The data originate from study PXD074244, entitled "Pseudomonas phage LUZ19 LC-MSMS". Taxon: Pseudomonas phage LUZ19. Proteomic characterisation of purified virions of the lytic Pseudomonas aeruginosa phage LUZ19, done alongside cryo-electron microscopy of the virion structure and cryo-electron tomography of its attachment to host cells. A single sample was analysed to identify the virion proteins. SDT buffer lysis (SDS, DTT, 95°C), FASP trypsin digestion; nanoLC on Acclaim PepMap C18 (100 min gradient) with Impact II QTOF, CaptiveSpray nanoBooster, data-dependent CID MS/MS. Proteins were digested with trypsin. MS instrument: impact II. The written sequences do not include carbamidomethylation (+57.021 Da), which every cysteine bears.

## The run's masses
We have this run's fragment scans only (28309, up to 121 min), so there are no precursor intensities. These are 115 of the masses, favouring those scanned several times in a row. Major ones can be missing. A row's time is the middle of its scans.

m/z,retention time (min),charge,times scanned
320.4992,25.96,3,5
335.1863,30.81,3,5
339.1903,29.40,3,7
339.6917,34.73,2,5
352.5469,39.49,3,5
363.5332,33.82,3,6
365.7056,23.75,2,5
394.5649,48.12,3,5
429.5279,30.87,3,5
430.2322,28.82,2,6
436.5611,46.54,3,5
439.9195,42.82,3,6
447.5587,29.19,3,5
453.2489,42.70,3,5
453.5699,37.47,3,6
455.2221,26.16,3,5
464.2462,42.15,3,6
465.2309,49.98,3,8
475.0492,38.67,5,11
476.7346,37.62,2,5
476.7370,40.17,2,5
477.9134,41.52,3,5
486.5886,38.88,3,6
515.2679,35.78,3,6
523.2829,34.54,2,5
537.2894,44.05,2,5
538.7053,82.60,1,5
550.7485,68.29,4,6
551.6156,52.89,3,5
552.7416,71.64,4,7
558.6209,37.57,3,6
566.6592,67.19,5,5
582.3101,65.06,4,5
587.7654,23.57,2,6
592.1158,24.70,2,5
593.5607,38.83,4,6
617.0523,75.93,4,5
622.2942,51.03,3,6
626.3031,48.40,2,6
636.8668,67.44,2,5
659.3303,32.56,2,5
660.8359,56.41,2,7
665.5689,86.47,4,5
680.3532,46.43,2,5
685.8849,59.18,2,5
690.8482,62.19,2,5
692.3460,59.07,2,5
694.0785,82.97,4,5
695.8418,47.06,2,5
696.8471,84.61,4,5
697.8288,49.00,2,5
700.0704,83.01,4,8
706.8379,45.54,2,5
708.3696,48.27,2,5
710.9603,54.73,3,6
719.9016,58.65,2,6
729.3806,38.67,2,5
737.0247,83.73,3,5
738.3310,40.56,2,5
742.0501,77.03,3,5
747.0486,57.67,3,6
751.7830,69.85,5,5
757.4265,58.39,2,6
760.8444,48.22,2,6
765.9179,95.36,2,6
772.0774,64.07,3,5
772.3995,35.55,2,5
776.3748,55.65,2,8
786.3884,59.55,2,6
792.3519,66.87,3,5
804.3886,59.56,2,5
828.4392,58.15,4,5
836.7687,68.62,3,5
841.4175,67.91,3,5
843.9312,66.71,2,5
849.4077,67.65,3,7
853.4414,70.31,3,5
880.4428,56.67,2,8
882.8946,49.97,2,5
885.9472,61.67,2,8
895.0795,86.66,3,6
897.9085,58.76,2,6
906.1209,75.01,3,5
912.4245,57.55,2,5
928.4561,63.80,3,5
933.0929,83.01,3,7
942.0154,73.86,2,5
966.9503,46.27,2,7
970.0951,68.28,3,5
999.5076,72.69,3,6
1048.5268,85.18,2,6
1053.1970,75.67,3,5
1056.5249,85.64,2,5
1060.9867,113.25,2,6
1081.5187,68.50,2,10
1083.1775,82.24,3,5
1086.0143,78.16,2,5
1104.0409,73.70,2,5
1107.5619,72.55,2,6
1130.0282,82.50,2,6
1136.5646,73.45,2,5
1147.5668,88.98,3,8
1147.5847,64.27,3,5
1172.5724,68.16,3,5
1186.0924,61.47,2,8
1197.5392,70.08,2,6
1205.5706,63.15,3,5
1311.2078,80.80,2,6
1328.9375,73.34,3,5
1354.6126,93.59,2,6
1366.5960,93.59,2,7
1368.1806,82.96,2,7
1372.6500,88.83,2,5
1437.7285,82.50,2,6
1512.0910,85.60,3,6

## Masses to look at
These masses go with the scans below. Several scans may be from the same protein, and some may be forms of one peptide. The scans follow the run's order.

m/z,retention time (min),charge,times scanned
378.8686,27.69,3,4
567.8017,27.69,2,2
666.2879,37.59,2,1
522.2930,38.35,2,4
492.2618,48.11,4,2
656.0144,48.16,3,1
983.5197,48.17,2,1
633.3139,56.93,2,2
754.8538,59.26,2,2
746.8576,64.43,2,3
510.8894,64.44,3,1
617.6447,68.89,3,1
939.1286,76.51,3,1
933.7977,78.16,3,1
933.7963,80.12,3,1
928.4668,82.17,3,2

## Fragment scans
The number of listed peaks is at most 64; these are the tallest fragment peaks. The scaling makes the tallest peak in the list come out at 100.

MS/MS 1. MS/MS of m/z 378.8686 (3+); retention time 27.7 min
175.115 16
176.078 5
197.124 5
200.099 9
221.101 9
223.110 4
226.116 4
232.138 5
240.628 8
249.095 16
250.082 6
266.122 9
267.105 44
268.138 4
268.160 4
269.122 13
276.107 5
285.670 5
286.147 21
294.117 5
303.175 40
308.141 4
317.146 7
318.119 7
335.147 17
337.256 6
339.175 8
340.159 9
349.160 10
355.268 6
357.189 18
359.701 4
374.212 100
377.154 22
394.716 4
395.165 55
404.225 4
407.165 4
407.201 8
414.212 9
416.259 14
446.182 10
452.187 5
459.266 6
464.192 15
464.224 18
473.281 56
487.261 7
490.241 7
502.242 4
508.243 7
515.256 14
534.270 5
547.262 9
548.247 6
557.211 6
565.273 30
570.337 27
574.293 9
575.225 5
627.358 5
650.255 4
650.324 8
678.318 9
First choice: EHQLGPVAQR
Confidence: 99%
Not ruled out: n/a
Ion assignments:
175.115  y1
303.175  y2
374.212  y3
473.281  y4
570.337  y5
285.670  y5++
627.358  y6
267.105  b2
395.165  b3
508.243  b4
565.273  b5
286.147  y2-NH3
357.189  y3-NH3
249.095  b2-H2O
377.154  b3-H2O
490.241  b4-H2O
547.262  b5-H2O
548.247  b5-NH3
266.122  HQ internal

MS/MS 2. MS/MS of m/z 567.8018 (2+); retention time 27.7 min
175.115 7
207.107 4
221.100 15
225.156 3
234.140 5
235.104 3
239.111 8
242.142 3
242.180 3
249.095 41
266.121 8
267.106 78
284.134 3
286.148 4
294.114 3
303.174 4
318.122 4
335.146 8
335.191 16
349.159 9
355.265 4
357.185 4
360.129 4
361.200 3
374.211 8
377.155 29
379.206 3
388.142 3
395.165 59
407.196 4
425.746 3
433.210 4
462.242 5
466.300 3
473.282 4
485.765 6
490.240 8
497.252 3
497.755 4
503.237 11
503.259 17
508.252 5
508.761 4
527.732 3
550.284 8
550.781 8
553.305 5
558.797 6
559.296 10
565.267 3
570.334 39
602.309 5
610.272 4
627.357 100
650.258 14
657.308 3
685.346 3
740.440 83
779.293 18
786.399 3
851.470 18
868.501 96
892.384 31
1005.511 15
The same neutral mass as scan 1, in a different charge state and at about the same time. Shared peaks include scan 1's b3, b4, b5, y2, y3, y4, y5 and y6.
First choice: EHQLGPVAQR
Confidence: 99%
Not ruled out: n/a
Ion assignments:
303.174  y2
374.211  y3
473.282  y4
570.334  y5
627.357  y6
740.440  y7
868.501  y8
267.106  b2
395.165  b3
508.252  b4
565.267  b5
286.148  y2-NH3
357.185  y3-NH3
553.305  y5-NH3
851.470  y8-NH3
249.095  b2-H2O
377.155  b3-H2O
490.240  b4-H2O
239.111  a2
558.797  precursor-H2O++
559.296  precursor-NH3++
379.206  HQL internal

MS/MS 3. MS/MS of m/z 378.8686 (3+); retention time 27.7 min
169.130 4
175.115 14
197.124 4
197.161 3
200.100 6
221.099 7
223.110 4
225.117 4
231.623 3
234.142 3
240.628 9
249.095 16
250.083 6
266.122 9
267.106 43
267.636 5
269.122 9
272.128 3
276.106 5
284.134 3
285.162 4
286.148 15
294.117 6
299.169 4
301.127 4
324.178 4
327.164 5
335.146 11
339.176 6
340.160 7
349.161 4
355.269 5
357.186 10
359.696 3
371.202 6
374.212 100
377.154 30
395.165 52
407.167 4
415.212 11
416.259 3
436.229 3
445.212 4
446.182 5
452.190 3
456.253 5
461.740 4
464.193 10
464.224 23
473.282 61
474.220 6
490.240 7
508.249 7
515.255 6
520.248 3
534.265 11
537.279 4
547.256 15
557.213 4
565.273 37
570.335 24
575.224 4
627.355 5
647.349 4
The same precursor as scan 1 and at about the same time. Recurring here: that scan's b3, b4, b5, y1, y3, y4, y5 and y6.
First choice: EHQLGPVAQR
Confidence: 99%
Not ruled out: n/a
Ion assignments:
175.115  y1
374.212  y3
473.282  y4
570.335  y5
627.355  y6
267.106  b2
395.165  b3
508.249  b4
565.273  b5
286.148  y2-NH3
357.186  y3-NH3
456.253  y4-NH3
249.095  b2-H2O
377.154  b3-H2O
490.240  b4-H2O
547.256  b5-H2O
537.279  a5
266.122  HQ internal
299.169  QLG internal
436.229  HQLG internal

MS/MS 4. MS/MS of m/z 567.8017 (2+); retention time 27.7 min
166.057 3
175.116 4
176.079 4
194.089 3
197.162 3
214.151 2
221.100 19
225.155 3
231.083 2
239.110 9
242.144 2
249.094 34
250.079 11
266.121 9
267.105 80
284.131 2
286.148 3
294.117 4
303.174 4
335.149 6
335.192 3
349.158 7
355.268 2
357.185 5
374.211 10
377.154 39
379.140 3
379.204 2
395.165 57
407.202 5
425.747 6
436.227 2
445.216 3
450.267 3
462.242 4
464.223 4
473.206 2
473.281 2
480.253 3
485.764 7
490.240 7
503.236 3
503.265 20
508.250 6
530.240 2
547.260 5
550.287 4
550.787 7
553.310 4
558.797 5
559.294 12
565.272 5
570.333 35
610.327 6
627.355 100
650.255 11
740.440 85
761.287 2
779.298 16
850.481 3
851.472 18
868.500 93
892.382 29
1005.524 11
Same precursor as scan 2 and at about the same time. The peaks in common include that scan's b5, y2, y3, y4, y5, y6, y7 and y8.
First choice: EHQLGPVAQR
Confidence: 99%
Not ruled out: n/a
Ion assignments:
175.116  y1
303.174  y2
374.211  y3
473.281  y4
570.333  y5
627.355  y6
740.440  y7
868.500  y8
267.105  b2
395.165  b3
508.250  b4
565.272  b5
286.148  y2-NH3
357.185  y3-NH3
553.310  y5-NH3
610.327  y6-NH3
851.472  y8-NH3
249.094  b2-H2O
377.154  b3-H2O
490.240  b4-H2O
547.260  b5-H2O
239.110  a2
480.253  a4
558.797  precursor-H2O++
559.294  precursor-NH3++
436.227  HQLG internal

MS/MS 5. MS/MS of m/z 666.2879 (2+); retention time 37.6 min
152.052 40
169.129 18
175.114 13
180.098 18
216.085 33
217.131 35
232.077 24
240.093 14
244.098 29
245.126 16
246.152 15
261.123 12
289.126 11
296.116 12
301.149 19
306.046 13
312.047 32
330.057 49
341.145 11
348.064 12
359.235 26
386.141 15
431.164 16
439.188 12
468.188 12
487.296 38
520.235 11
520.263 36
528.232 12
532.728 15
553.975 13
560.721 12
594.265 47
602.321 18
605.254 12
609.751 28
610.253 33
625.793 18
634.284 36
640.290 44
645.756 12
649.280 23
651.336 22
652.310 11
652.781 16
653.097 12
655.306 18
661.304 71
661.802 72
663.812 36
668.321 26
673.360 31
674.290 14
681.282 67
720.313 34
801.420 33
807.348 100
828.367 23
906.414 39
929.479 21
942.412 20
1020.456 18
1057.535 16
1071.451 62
First choice: LM[Oxidation]ENYAGSMSGR
Confidence: 90%
Not ruled out: n/a
Ion assignments:
594.265  y6
828.367  y8
942.412  y9
1071.451  y10
609.751  y11++
261.123  b2
289.126  y6-NH3++
720.313  b6-H2O
610.253  y11++ 13C

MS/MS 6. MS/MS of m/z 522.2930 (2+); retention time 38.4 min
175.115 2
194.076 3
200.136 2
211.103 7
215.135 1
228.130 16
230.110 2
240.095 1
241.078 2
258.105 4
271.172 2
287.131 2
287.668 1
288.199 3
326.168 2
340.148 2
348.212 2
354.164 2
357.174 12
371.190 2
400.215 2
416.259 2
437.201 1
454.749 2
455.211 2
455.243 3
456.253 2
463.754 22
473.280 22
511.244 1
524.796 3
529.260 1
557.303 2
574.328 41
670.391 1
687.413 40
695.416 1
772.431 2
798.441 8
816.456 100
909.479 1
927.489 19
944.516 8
First choice: VQELTGQLR
Confidence: 99%
Not ruled out: n/a
Ion assignments:
175.115  y1
288.199  y2
416.259  y3
473.280  y4
574.328  y5
287.668  y5++
687.413  y6
816.456  y7
944.516  y8
228.130  b2
357.174  b3
271.172  y2-NH3
456.253  y4-NH3
557.303  y5-NH3
670.391  y6-NH3
798.441  y7-H2O
400.215  y7-NH3++
927.489  y8-NH3
463.754  y8-H2O++
211.103  b2-NH3
340.148  b3-NH3
200.136  a2
240.095  QE-H2O internal
258.105  QE internal
287.131  TGQ internal
371.190  QEL internal

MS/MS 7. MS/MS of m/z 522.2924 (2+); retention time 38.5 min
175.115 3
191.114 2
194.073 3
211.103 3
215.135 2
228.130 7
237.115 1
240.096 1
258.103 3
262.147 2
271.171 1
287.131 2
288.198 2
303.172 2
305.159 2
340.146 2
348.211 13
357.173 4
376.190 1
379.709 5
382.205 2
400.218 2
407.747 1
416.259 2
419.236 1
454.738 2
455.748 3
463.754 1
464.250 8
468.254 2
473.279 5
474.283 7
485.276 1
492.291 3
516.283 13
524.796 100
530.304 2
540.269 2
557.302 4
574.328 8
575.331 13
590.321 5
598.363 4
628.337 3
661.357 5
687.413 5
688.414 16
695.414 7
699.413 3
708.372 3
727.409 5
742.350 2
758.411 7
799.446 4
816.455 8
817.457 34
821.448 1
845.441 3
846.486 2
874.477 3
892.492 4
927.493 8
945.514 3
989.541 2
Same precursor as scan 6 and at about the same time. The peaks in common include scan 6's b3, y1, y2, y3, y4, y5, y6 and y7.
First choice: VQELTGQLR
Confidence: 99%
Not ruled out: n/a
Ion assignments:
175.115  y1
288.198  y2
416.259  y3
473.279  y4
574.328  y5
687.413  y6
816.455  y7
228.130  b2
357.173  b3
628.337  b6
271.171  y2-NH3
557.302  y5-NH3
400.218  y7-NH3++
927.493  y8-NH3
463.754  y8-H2O++
464.250  y8-NH3++
211.103  b2-NH3
340.146  b3-NH3
Likely also present: LSSPATLNSR (2+, m/z 523.28): y3 376.190, y5 590.321, y6 661.357, y7 758.411, y8 845.441

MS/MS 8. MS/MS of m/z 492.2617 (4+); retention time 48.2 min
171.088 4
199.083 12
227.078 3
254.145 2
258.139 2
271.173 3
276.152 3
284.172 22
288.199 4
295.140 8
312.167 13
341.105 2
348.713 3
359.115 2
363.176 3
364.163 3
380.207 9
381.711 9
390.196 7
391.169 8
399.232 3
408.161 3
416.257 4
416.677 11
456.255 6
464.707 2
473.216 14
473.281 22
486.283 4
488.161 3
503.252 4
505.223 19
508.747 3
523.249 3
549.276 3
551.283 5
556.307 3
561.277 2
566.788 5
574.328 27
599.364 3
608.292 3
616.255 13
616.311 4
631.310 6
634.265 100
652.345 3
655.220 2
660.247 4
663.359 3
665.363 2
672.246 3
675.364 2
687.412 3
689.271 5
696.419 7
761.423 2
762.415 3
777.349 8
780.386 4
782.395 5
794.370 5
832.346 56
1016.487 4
Against scan 6, this peptide measures about 922.45 Da heavier. Shared peaks include that scan's y2, y3, y4, y5 and y6.
First choice: EAAHLGTDKVQELTGQLR
Confidence: 90%
Not ruled out: n/a
Ion assignments:
288.199  y2
416.257  y3
473.281  y4
574.328  y5
687.412  y6
271.173  y2-NH3
399.232  y3-NH3
456.255  y4-NH3
391.169  b4-H2O
561.277  b6-H2O
777.349  b8-H2O
503.252  b10-NH3++
566.788  b11-H2O++
631.310  b12-H2O++

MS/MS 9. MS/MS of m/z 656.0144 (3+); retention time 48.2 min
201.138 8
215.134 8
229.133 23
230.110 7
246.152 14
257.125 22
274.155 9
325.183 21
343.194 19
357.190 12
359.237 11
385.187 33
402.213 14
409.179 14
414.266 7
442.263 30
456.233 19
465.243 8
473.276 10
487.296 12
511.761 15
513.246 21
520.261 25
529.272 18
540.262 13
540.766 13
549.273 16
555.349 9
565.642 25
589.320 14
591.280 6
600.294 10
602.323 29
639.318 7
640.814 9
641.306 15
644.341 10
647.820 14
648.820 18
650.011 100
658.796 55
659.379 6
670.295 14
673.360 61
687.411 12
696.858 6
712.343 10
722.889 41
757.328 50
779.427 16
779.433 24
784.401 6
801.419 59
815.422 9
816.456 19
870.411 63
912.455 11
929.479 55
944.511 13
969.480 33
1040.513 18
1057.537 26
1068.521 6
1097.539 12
Relative to scan 6, the neutral mass is about 922.45 Da heavier. The peaks in common include scan 6's y4, y6, y7 and y8.
First choice: EAAHLGTDKVQELTGQLR
Confidence: 90%
Not ruled out: n/a
Ion assignments:
473.276  y4
687.411  y6
816.456  y7
944.511  y8
722.889  y13++
779.433  y14++
565.642  y15+++
589.320  y16+++
409.179  b4
511.761  b10++
696.858  b13++
650.011  precursor-H2O+++

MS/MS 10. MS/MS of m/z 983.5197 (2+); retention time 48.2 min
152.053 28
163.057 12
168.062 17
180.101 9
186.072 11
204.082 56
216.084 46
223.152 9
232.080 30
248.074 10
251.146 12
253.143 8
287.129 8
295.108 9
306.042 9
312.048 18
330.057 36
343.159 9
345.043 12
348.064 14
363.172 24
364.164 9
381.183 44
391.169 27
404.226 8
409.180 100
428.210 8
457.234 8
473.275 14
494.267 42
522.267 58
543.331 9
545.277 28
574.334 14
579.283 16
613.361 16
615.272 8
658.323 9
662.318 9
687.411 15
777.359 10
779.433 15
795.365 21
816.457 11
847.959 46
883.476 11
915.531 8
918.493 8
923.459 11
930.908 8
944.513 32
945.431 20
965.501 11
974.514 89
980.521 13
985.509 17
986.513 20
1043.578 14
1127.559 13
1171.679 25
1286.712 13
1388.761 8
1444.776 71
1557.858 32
The same neutral mass as scan 9, in a different charge state and at about the same time. The peaks in common include that scan's b4, y4, y6, y7, y8 and y14++.
First choice: EAAHLGTDKVQELTGQLR
Confidence: 99%
Not ruled out: n/a
Ion assignments:
473.275  y4
574.334  y5
687.411  y6
816.457  y7
944.513  y8
1043.578  y9
1171.679  y10
1286.712  y11
1444.776  y13
1557.858  y14
779.433  y14++
847.959  y15++
883.476  y16++
409.180  b4
522.267  b5
579.283  b6
795.365  b8
923.459  b9
391.169  b4-H2O
662.318  b7-H2O
777.359  b8-H2O
974.514  precursor-H2O++

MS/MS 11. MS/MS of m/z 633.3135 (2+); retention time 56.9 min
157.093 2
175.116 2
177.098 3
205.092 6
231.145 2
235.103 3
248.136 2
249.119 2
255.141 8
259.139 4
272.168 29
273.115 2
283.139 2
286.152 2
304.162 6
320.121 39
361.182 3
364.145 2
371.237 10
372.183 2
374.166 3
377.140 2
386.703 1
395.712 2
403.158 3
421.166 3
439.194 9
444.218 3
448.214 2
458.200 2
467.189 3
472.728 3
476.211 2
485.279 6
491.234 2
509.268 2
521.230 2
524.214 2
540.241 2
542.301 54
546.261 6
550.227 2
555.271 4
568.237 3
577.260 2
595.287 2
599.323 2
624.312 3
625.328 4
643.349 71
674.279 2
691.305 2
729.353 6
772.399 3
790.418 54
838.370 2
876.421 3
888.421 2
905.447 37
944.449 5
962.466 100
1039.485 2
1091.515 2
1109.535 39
First choice: GVFGDFTGNVPR
Confidence: 99%
Not ruled out: n/a
Ion assignments:
175.116  y1
272.168  y2
371.237  y3
485.279  y4
542.301  y5
643.349  y6
790.418  y7
395.712  y7++
905.447  y8
962.466  y9
1109.535  y10
555.271  y10++
304.162  b3
361.182  b4
476.211  b5
1091.515  b11
255.141  y2-NH3
625.328  y6-H2O
772.399  y7-H2O
386.703  y7-H2O++
888.421  y8-NH3
444.218  y8-H2O++
944.449  y9-H2O
472.728  y9-H2O++
546.261  y10-H2O++
286.152  b3-H2O
458.200  b5-H2O
448.214  a5
624.312  precursor-H2O++
320.121  FGD internal
364.145  DFT internal
372.183  TGNV internal
421.166  GDFT internal
467.189  FGDF internal
Likely also present: EPYFGYSGAFK (2+, m/z 633.30): y5 509.268, y7 729.353, y8 876.421, y9 1039.485

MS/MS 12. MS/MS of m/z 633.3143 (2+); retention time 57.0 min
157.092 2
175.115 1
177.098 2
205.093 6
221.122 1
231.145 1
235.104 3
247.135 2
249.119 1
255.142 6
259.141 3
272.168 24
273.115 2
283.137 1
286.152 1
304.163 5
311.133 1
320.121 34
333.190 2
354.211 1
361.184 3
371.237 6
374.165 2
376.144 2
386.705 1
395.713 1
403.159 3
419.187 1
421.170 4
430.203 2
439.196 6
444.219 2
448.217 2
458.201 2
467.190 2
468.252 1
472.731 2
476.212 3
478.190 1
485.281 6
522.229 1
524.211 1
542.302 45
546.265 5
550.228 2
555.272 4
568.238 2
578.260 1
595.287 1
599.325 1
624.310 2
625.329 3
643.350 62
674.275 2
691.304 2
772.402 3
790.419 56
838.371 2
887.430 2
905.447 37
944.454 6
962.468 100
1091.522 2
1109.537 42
The same precursor as scan 11 and at about the same time. Shared peaks include scan 11's y5, y6, y7, y7++, y8, y9, y10 and y10++.
First choice: GVFGDFTGNVPR
Confidence: 99%
Not ruled out: n/a
Ion assignments:
272.168  y2
371.237  y3
485.281  y4
542.302  y5
643.350  y6
790.419  y7
395.713  y7++
905.447  y8
962.468  y9
1109.537  y10
555.272  y10++
304.163  b3
361.184  b4
476.212  b5
1091.522  b11
255.142  y2-NH3
354.211  y3-NH3
468.252  y4-NH3
625.329  y6-H2O
772.402  y7-H2O
386.705  y7-H2O++
887.430  y8-H2O
444.219  y8-H2O++
944.454  y9-H2O
472.731  y9-H2O++
546.265  y10-H2O++
286.152  b3-H2O
458.201  b5-H2O
333.190  a4
448.217  a5
624.310  precursor-H2O++
320.121  FGD internal
421.170  GDFT internal
467.190  FGDF internal

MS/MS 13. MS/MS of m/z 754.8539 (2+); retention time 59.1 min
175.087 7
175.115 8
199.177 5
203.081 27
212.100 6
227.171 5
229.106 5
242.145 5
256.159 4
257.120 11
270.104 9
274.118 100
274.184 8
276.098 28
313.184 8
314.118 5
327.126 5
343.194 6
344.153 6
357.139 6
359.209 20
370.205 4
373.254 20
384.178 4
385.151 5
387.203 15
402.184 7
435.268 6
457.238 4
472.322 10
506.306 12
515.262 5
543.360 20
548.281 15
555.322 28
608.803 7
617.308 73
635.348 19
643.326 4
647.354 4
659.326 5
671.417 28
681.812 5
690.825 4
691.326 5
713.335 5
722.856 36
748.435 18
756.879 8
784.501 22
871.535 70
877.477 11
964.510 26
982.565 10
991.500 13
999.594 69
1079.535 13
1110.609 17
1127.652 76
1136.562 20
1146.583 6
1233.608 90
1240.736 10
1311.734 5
First choice: AGM[Oxidation]PGDSEIEAFIR
Confidence: 99%
Not ruled out: n/a
Ion assignments:
435.268  y3
506.306  y4
635.348  y5
748.435  y6
877.477  y7
964.510  y8
1079.535  y9
1136.562  y10
1233.608  y11
617.308  y11++
690.825  y12++
276.098  b3
608.803  y11-NH3++
681.812  y12-H2O++
722.856  precursor-CH4SO++
357.139  PGDS internal
691.326  y12++ 13C

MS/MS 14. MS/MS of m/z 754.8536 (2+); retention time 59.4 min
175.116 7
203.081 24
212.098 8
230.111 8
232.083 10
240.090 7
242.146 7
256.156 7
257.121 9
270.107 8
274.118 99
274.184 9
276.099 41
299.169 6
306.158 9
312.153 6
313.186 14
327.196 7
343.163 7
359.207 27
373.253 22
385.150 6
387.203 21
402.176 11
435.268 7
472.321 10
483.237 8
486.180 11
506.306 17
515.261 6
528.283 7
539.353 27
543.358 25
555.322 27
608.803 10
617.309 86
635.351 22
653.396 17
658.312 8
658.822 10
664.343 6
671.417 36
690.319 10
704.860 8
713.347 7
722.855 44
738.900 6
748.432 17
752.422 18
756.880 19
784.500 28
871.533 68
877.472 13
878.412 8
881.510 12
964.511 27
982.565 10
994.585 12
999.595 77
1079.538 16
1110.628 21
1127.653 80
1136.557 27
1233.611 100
Same precursor as scan 13 and at about the same time. Shared peaks include scan 13's y5, y6, y7, y8, y9, y10, y11 and y11++.
First choice: AGM[Oxidation]PGDSEIEAFIR
Confidence: 99%
Not ruled out: n/a
Ion assignments:
175.116  y1
435.268  y3
506.306  y4
635.351  y5
748.432  y6
877.472  y7
964.511  y8
1079.538  y9
1136.557  y10
1233.611  y11
617.309  y11++
276.099  b3
608.803  y11-NH3++
722.855  precursor-CH4SO++
270.107  PGD internal
486.180  PGDSE internal

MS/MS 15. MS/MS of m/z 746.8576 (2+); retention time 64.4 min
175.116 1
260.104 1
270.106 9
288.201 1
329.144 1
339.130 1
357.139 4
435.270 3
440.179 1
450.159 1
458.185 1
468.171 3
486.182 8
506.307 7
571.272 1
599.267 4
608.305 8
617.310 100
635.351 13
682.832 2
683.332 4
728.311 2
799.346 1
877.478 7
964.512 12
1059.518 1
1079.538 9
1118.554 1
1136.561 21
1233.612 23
Relative to scan 14, the neutral mass is about 15.99 Da lighter. The peaks in common include scan 14's y4, y5, y7, y8, y9, y10, y11 and y11++. Moved by the same mass: scan 14's b3 to 260.104.
First choice: AGMPGDSEIEAFIR
Confidence: 99%
Not ruled out: n/a
Ion assignments:
175.116  y1
288.201  y2
435.270  y3
506.307  y4
635.351  y5
877.478  y7
964.512  y8
1079.538  y9
1136.561  y10
1233.612  y11
617.310  y11++
682.832  y12++
260.104  b3
1118.554  y10-H2O
608.305  y11-H2O++
357.139  PGDS internal
486.182  PGDSE internal
599.267  PGDSEI internal

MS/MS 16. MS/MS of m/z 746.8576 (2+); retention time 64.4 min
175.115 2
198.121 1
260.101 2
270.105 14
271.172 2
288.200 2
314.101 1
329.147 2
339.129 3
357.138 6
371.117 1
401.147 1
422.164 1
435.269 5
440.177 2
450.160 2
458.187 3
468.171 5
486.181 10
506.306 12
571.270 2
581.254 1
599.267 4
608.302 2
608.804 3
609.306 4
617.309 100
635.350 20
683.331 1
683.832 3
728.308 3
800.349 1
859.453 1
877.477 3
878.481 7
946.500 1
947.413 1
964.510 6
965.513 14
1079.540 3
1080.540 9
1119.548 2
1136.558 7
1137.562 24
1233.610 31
Same precursor as scan 15 and at about the same time. Recurring here: that scan's y4, y5, y7, y8, y9, y10, y11 and y11++.
First choice: AGMPGDSEIEAFIR
Confidence: 99%
Not ruled out: n/a
Ion assignments:
288.200  y2
435.269  y3
506.306  y4
635.350  y5
877.477  y7
964.510  y8
1079.540  y9
1136.558  y10
1233.610  y11
617.309  y11++
946.500  y8-H2O
608.302  y11-H2O++
357.138  PGDS internal
401.147  MPGD internal
486.181  PGDSE internal
599.267  PGDSEI internal

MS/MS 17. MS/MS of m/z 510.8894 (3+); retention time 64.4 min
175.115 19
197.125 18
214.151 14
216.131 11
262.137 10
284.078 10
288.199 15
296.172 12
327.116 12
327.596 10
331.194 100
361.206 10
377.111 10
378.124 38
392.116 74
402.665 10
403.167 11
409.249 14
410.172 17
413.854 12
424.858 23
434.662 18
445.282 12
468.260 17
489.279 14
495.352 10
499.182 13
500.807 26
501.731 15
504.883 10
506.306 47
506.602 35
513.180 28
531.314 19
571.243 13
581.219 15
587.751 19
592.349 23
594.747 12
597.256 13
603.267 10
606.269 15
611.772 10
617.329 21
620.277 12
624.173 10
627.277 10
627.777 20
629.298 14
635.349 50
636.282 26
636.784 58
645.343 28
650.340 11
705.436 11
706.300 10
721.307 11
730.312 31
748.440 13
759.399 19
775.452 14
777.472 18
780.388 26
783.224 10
Against scan 15, the neutral mass is about 37.95 Da heavier. Recurring here: scan 15's y2, y4 and y5. Moved by the same mass, divided by the ion's charge: that scan's y11++ to 636.282.
First choice: AGMPGDSEIEAFIR with a calcium ion in place of two protons (+37.947 Da) (unlocalised)
Confidence: 90%
Not ruled out: n/a
Ion assignments:
288.199  y2
506.306  y4
635.349  y5
748.440  y6
587.751  y10++
636.282  y11++
730.312  y13++
783.224  b8
489.279  y4-NH3
617.329  y5-H2O
627.277  y11-H2O++
627.777  y11-NH3++
721.307  y13-H2O++
504.883  precursor-H2O+++

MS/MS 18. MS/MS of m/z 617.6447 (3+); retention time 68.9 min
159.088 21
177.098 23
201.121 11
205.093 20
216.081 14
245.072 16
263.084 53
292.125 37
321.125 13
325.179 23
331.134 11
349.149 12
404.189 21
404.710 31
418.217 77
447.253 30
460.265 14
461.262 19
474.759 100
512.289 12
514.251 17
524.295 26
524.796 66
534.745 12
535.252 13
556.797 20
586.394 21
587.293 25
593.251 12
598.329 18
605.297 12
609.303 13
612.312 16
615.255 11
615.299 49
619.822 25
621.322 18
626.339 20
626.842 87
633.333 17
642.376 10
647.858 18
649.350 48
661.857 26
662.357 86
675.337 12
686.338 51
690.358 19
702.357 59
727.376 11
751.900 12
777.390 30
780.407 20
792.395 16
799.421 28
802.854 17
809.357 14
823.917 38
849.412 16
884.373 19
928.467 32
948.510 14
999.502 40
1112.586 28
First choice: GFSGVYQLAELATMAHR
Confidence: 99%
Not ruled out: n/a
Ion assignments:
514.251  y4
615.299  y5
686.338  y6
799.421  y7
928.467  y8
999.502  y9
1112.586  y10
556.797  y10++
702.357  y12++
751.900  y13++
780.407  y14++
823.917  y15++
292.125  b3
349.149  b4
612.312  y11-NH3++
331.134  b4-H2O

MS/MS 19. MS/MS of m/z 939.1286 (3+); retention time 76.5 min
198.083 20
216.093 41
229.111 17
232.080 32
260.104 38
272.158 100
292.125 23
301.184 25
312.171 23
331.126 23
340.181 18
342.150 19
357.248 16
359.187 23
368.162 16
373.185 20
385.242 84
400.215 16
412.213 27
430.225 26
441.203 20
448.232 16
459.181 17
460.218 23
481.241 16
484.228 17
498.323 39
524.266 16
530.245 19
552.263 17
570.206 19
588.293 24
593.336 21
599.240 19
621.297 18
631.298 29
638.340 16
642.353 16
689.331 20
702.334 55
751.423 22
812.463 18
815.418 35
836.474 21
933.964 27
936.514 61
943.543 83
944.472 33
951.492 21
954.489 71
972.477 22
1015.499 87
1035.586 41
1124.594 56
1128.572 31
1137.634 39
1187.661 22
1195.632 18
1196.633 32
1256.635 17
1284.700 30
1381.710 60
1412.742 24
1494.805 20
First choice: ASGLTSATM[Oxidation]LGFSGVYQLAELATM[Oxidation]AHR
Confidence: 90%
Not ruled out: n/a
Ion assignments:
530.245  y4
631.298  y5
702.334  y6
815.418  y7
944.472  y8
1015.499  y9
1128.572  y10
1256.635  y11
933.964  y17++
430.225  b5
588.293  b7
638.340  y6-CH4SO
751.423  y7-CH4SO
951.492  y9-CH4SO
412.213  b5-H2O
272.158  GLT internal

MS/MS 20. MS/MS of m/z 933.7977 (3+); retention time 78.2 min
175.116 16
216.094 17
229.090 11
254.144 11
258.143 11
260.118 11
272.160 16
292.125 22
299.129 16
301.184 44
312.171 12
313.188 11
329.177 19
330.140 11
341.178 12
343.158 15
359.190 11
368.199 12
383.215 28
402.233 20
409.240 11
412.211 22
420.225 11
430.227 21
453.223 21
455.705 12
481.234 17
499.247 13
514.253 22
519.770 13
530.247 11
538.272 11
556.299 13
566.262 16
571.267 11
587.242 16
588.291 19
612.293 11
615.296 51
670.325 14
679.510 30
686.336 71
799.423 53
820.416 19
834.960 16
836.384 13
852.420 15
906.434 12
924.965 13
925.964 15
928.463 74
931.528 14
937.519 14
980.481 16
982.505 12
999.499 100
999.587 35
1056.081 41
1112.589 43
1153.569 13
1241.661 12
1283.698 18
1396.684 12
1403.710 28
Against scan 19, this peptide measures about 15.99 Da lighter. Recurring here: scan 19's b5 and b7. Moved by the same mass: that scan's y4 to 514.253, y5 to 615.296, y6 to 686.336, y7 to 799.423, y8 to 928.463.
First choice: ASGLTSATM[Oxidation]LGFSGVYQLAELATMAHR
Confidence: 99%
Not ruled out: n/a
Ion assignments:
175.116  y1
383.215  y3
514.253  y4
615.296  y5
686.336  y6
799.423  y7
928.463  y8
999.499  y9
1112.589  y10
1403.710  y12
925.964  y17++
982.505  y18++
216.094  b3
329.177  b4
430.227  b5
588.291  b7
836.384  b9
1153.569  b12
1396.684  b15
499.247  b6-H2O
301.184  a4
402.233  a5
258.143  SGL internal
272.160  GLT internal
313.188  QLA internal
359.190  SGLT internal

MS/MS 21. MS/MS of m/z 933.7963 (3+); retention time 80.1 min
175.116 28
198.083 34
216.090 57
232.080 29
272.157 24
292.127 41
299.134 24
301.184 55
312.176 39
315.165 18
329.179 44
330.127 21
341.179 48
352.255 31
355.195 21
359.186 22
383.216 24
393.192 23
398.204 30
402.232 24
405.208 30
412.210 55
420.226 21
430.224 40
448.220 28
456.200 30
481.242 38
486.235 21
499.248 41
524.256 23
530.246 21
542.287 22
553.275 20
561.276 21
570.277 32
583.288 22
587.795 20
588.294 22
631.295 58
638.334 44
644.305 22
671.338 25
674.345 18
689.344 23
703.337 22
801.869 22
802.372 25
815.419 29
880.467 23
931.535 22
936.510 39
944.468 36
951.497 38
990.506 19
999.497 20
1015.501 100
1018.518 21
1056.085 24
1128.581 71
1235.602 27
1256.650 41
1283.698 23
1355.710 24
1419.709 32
The same precursor as scan 20, but 2 min later. A modification may sit on another residue here, which would move the fragments between the two sites. Shared peaks include that scan's b4, b5, b7, y1 and y3.
First choice: ASGLTSATMLGFSGVYQLAELATM[Oxidation]AHR
Confidence: 99%
Not ruled out: n/a
Ion assignments:
175.116  y1
312.176  y2
383.216  y3
530.246  y4
631.295  y5
815.419  y7
944.468  y8
1015.501  y9
1128.581  y10
1256.650  y11
1419.709  y12
329.179  b4
430.224  b5
588.294  b7
689.344  b8
990.506  b11
638.334  y6-CH4SO
951.497  y9-CH4SO
1355.710  y12-CH4SO
499.248  b6-H2O
570.277  b7-H2O
671.338  b8-H2O
802.372  b9-H2O
301.184  a4
402.232  a5
272.157  GLT internal
292.127  GFS internal
448.220  GVYQ internal

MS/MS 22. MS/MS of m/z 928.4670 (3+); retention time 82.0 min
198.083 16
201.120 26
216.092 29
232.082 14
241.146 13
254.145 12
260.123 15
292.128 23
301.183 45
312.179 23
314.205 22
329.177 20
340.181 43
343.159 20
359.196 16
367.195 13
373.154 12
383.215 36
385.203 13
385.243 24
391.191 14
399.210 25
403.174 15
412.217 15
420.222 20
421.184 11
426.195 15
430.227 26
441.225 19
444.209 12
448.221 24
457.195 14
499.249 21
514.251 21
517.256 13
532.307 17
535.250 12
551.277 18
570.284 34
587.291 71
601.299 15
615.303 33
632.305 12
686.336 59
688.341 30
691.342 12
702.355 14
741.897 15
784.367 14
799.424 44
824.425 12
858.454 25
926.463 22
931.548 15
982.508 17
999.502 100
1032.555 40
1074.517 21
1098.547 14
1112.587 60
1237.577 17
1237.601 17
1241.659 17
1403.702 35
Against scan 21, the neutral mass is about 15.99 Da lighter. Shared peaks include scan 21's b4, b5, y2 and y3. Moved by the same mass: that scan's y4 to 514.251, y5 to 615.303, y7 to 799.424, y9 to 999.502, y10 to 1112.587.
First choice: ASGLTSATMLGFSGVYQLAELATMAHR
Confidence: 99%
Not ruled out: n/a
Ion assignments:
312.179  y2
383.215  y3
514.251  y4
615.303  y5
686.336  y6
799.424  y7
999.502  y9
1112.587  y10
1403.702  y12
702.355  y12++
982.508  y18++
1098.547  y20++
329.177  b4
430.227  b5
517.256  b6
198.083  b3-H2O
412.217  b5-H2O
499.249  b6-H2O
570.284  b7-H2O
301.183  a4
260.123  TSA internal
292.128  GFS internal
448.221  GVYQ internal

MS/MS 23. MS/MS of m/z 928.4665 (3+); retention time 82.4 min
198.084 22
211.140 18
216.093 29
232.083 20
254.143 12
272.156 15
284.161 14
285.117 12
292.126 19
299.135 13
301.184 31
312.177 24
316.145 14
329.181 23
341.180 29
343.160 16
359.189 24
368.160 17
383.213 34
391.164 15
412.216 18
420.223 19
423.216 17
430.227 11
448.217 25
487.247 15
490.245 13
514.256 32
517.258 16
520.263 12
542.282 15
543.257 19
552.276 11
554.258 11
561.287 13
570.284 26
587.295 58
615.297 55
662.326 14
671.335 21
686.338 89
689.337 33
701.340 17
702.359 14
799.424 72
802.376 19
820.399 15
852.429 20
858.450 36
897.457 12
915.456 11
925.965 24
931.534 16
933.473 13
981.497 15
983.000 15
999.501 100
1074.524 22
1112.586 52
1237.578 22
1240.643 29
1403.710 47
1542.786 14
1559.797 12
Same precursor as scan 22 and at about the same time. Shared peaks include that scan's y4, y5, y6, y7, y9, y10, y12 and y12++.
First choice: ASGLTSATMLGFSGVYQLAELATMAHR
Confidence: 99%
Not ruled out: n/a
Ion assignments:
312.177  y2
383.213  y3
514.256  y4
615.297  y5
686.338  y6
799.424  y7
999.501  y9
1112.586  y10
1240.643  y11
1403.710  y12
702.359  y12++
1559.797  y14
897.457  y16++
925.965  y17++
329.181  b4
430.227  b5
517.258  b6
689.337  b8
933.473  b10
981.497  y9-H2O
1542.786  y14-NH3
198.084  b3-H2O
412.216  b5-H2O
570.284  b7-H2O
671.335  b8-H2O
802.376  b9-H2O
915.456  b10-H2O
301.184  a4
292.126  YQ internal
359.189  SGLT internal
391.164  SATM internal
448.217  GVYQ internal

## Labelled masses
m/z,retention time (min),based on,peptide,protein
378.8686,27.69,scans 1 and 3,EHQLGPVAQR,gp37
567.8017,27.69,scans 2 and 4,EHQLGPVAQR,gp37
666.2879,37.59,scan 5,LM[Oxidation]ENYAGSMSGR,gp37
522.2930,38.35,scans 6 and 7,VQELTGQLR,gp37
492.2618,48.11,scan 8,EAAHLGTDKVQELTGQLR,gp37
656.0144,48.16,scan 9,EAAHLGTDKVQELTGQLR,gp37
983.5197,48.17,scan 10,EAAHLGTDKVQELTGQLR,gp37
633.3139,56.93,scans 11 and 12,GVFGDFTGNVPR,gp37
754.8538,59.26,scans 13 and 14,AGM[Oxidation]PGDSEIEAFIR,gp37
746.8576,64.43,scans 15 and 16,AGMPGDSEIEAFIR,gp37
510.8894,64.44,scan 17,"AGMPGDSEIEAFIR and a calcium ion in place of two protons (+37.947 Da), position not fixed by the fragments",gp37
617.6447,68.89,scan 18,GFSGVYQLAELATMAHR,gp37
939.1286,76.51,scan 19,ASGLTSATM[Oxidation]LGFSGVYQLAELATM[Oxidation]AHR,gp37
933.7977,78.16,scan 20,ASGLTSATM[Oxidation]LGFSGVYQLAELATMAHR,gp37
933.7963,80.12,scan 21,ASGLTSATMLGFSGVYQLAELATM[Oxidation]AHR,gp37
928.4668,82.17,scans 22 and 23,ASGLTSATMLGFSGVYQLAELATMAHR,gp37

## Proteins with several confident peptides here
- Scans 1, 2, 3, 4, 5, 6, 7, 8, 9, 10, 11, 12, 13, 14, 15, 16, 17, 18, 19, 20, 21, 22 and 23: 8 peptides of Internal virion protein (gp37, A9J7C5). These scans cover residues 897-908, 914-927 and 932-998 of its 1337 residues.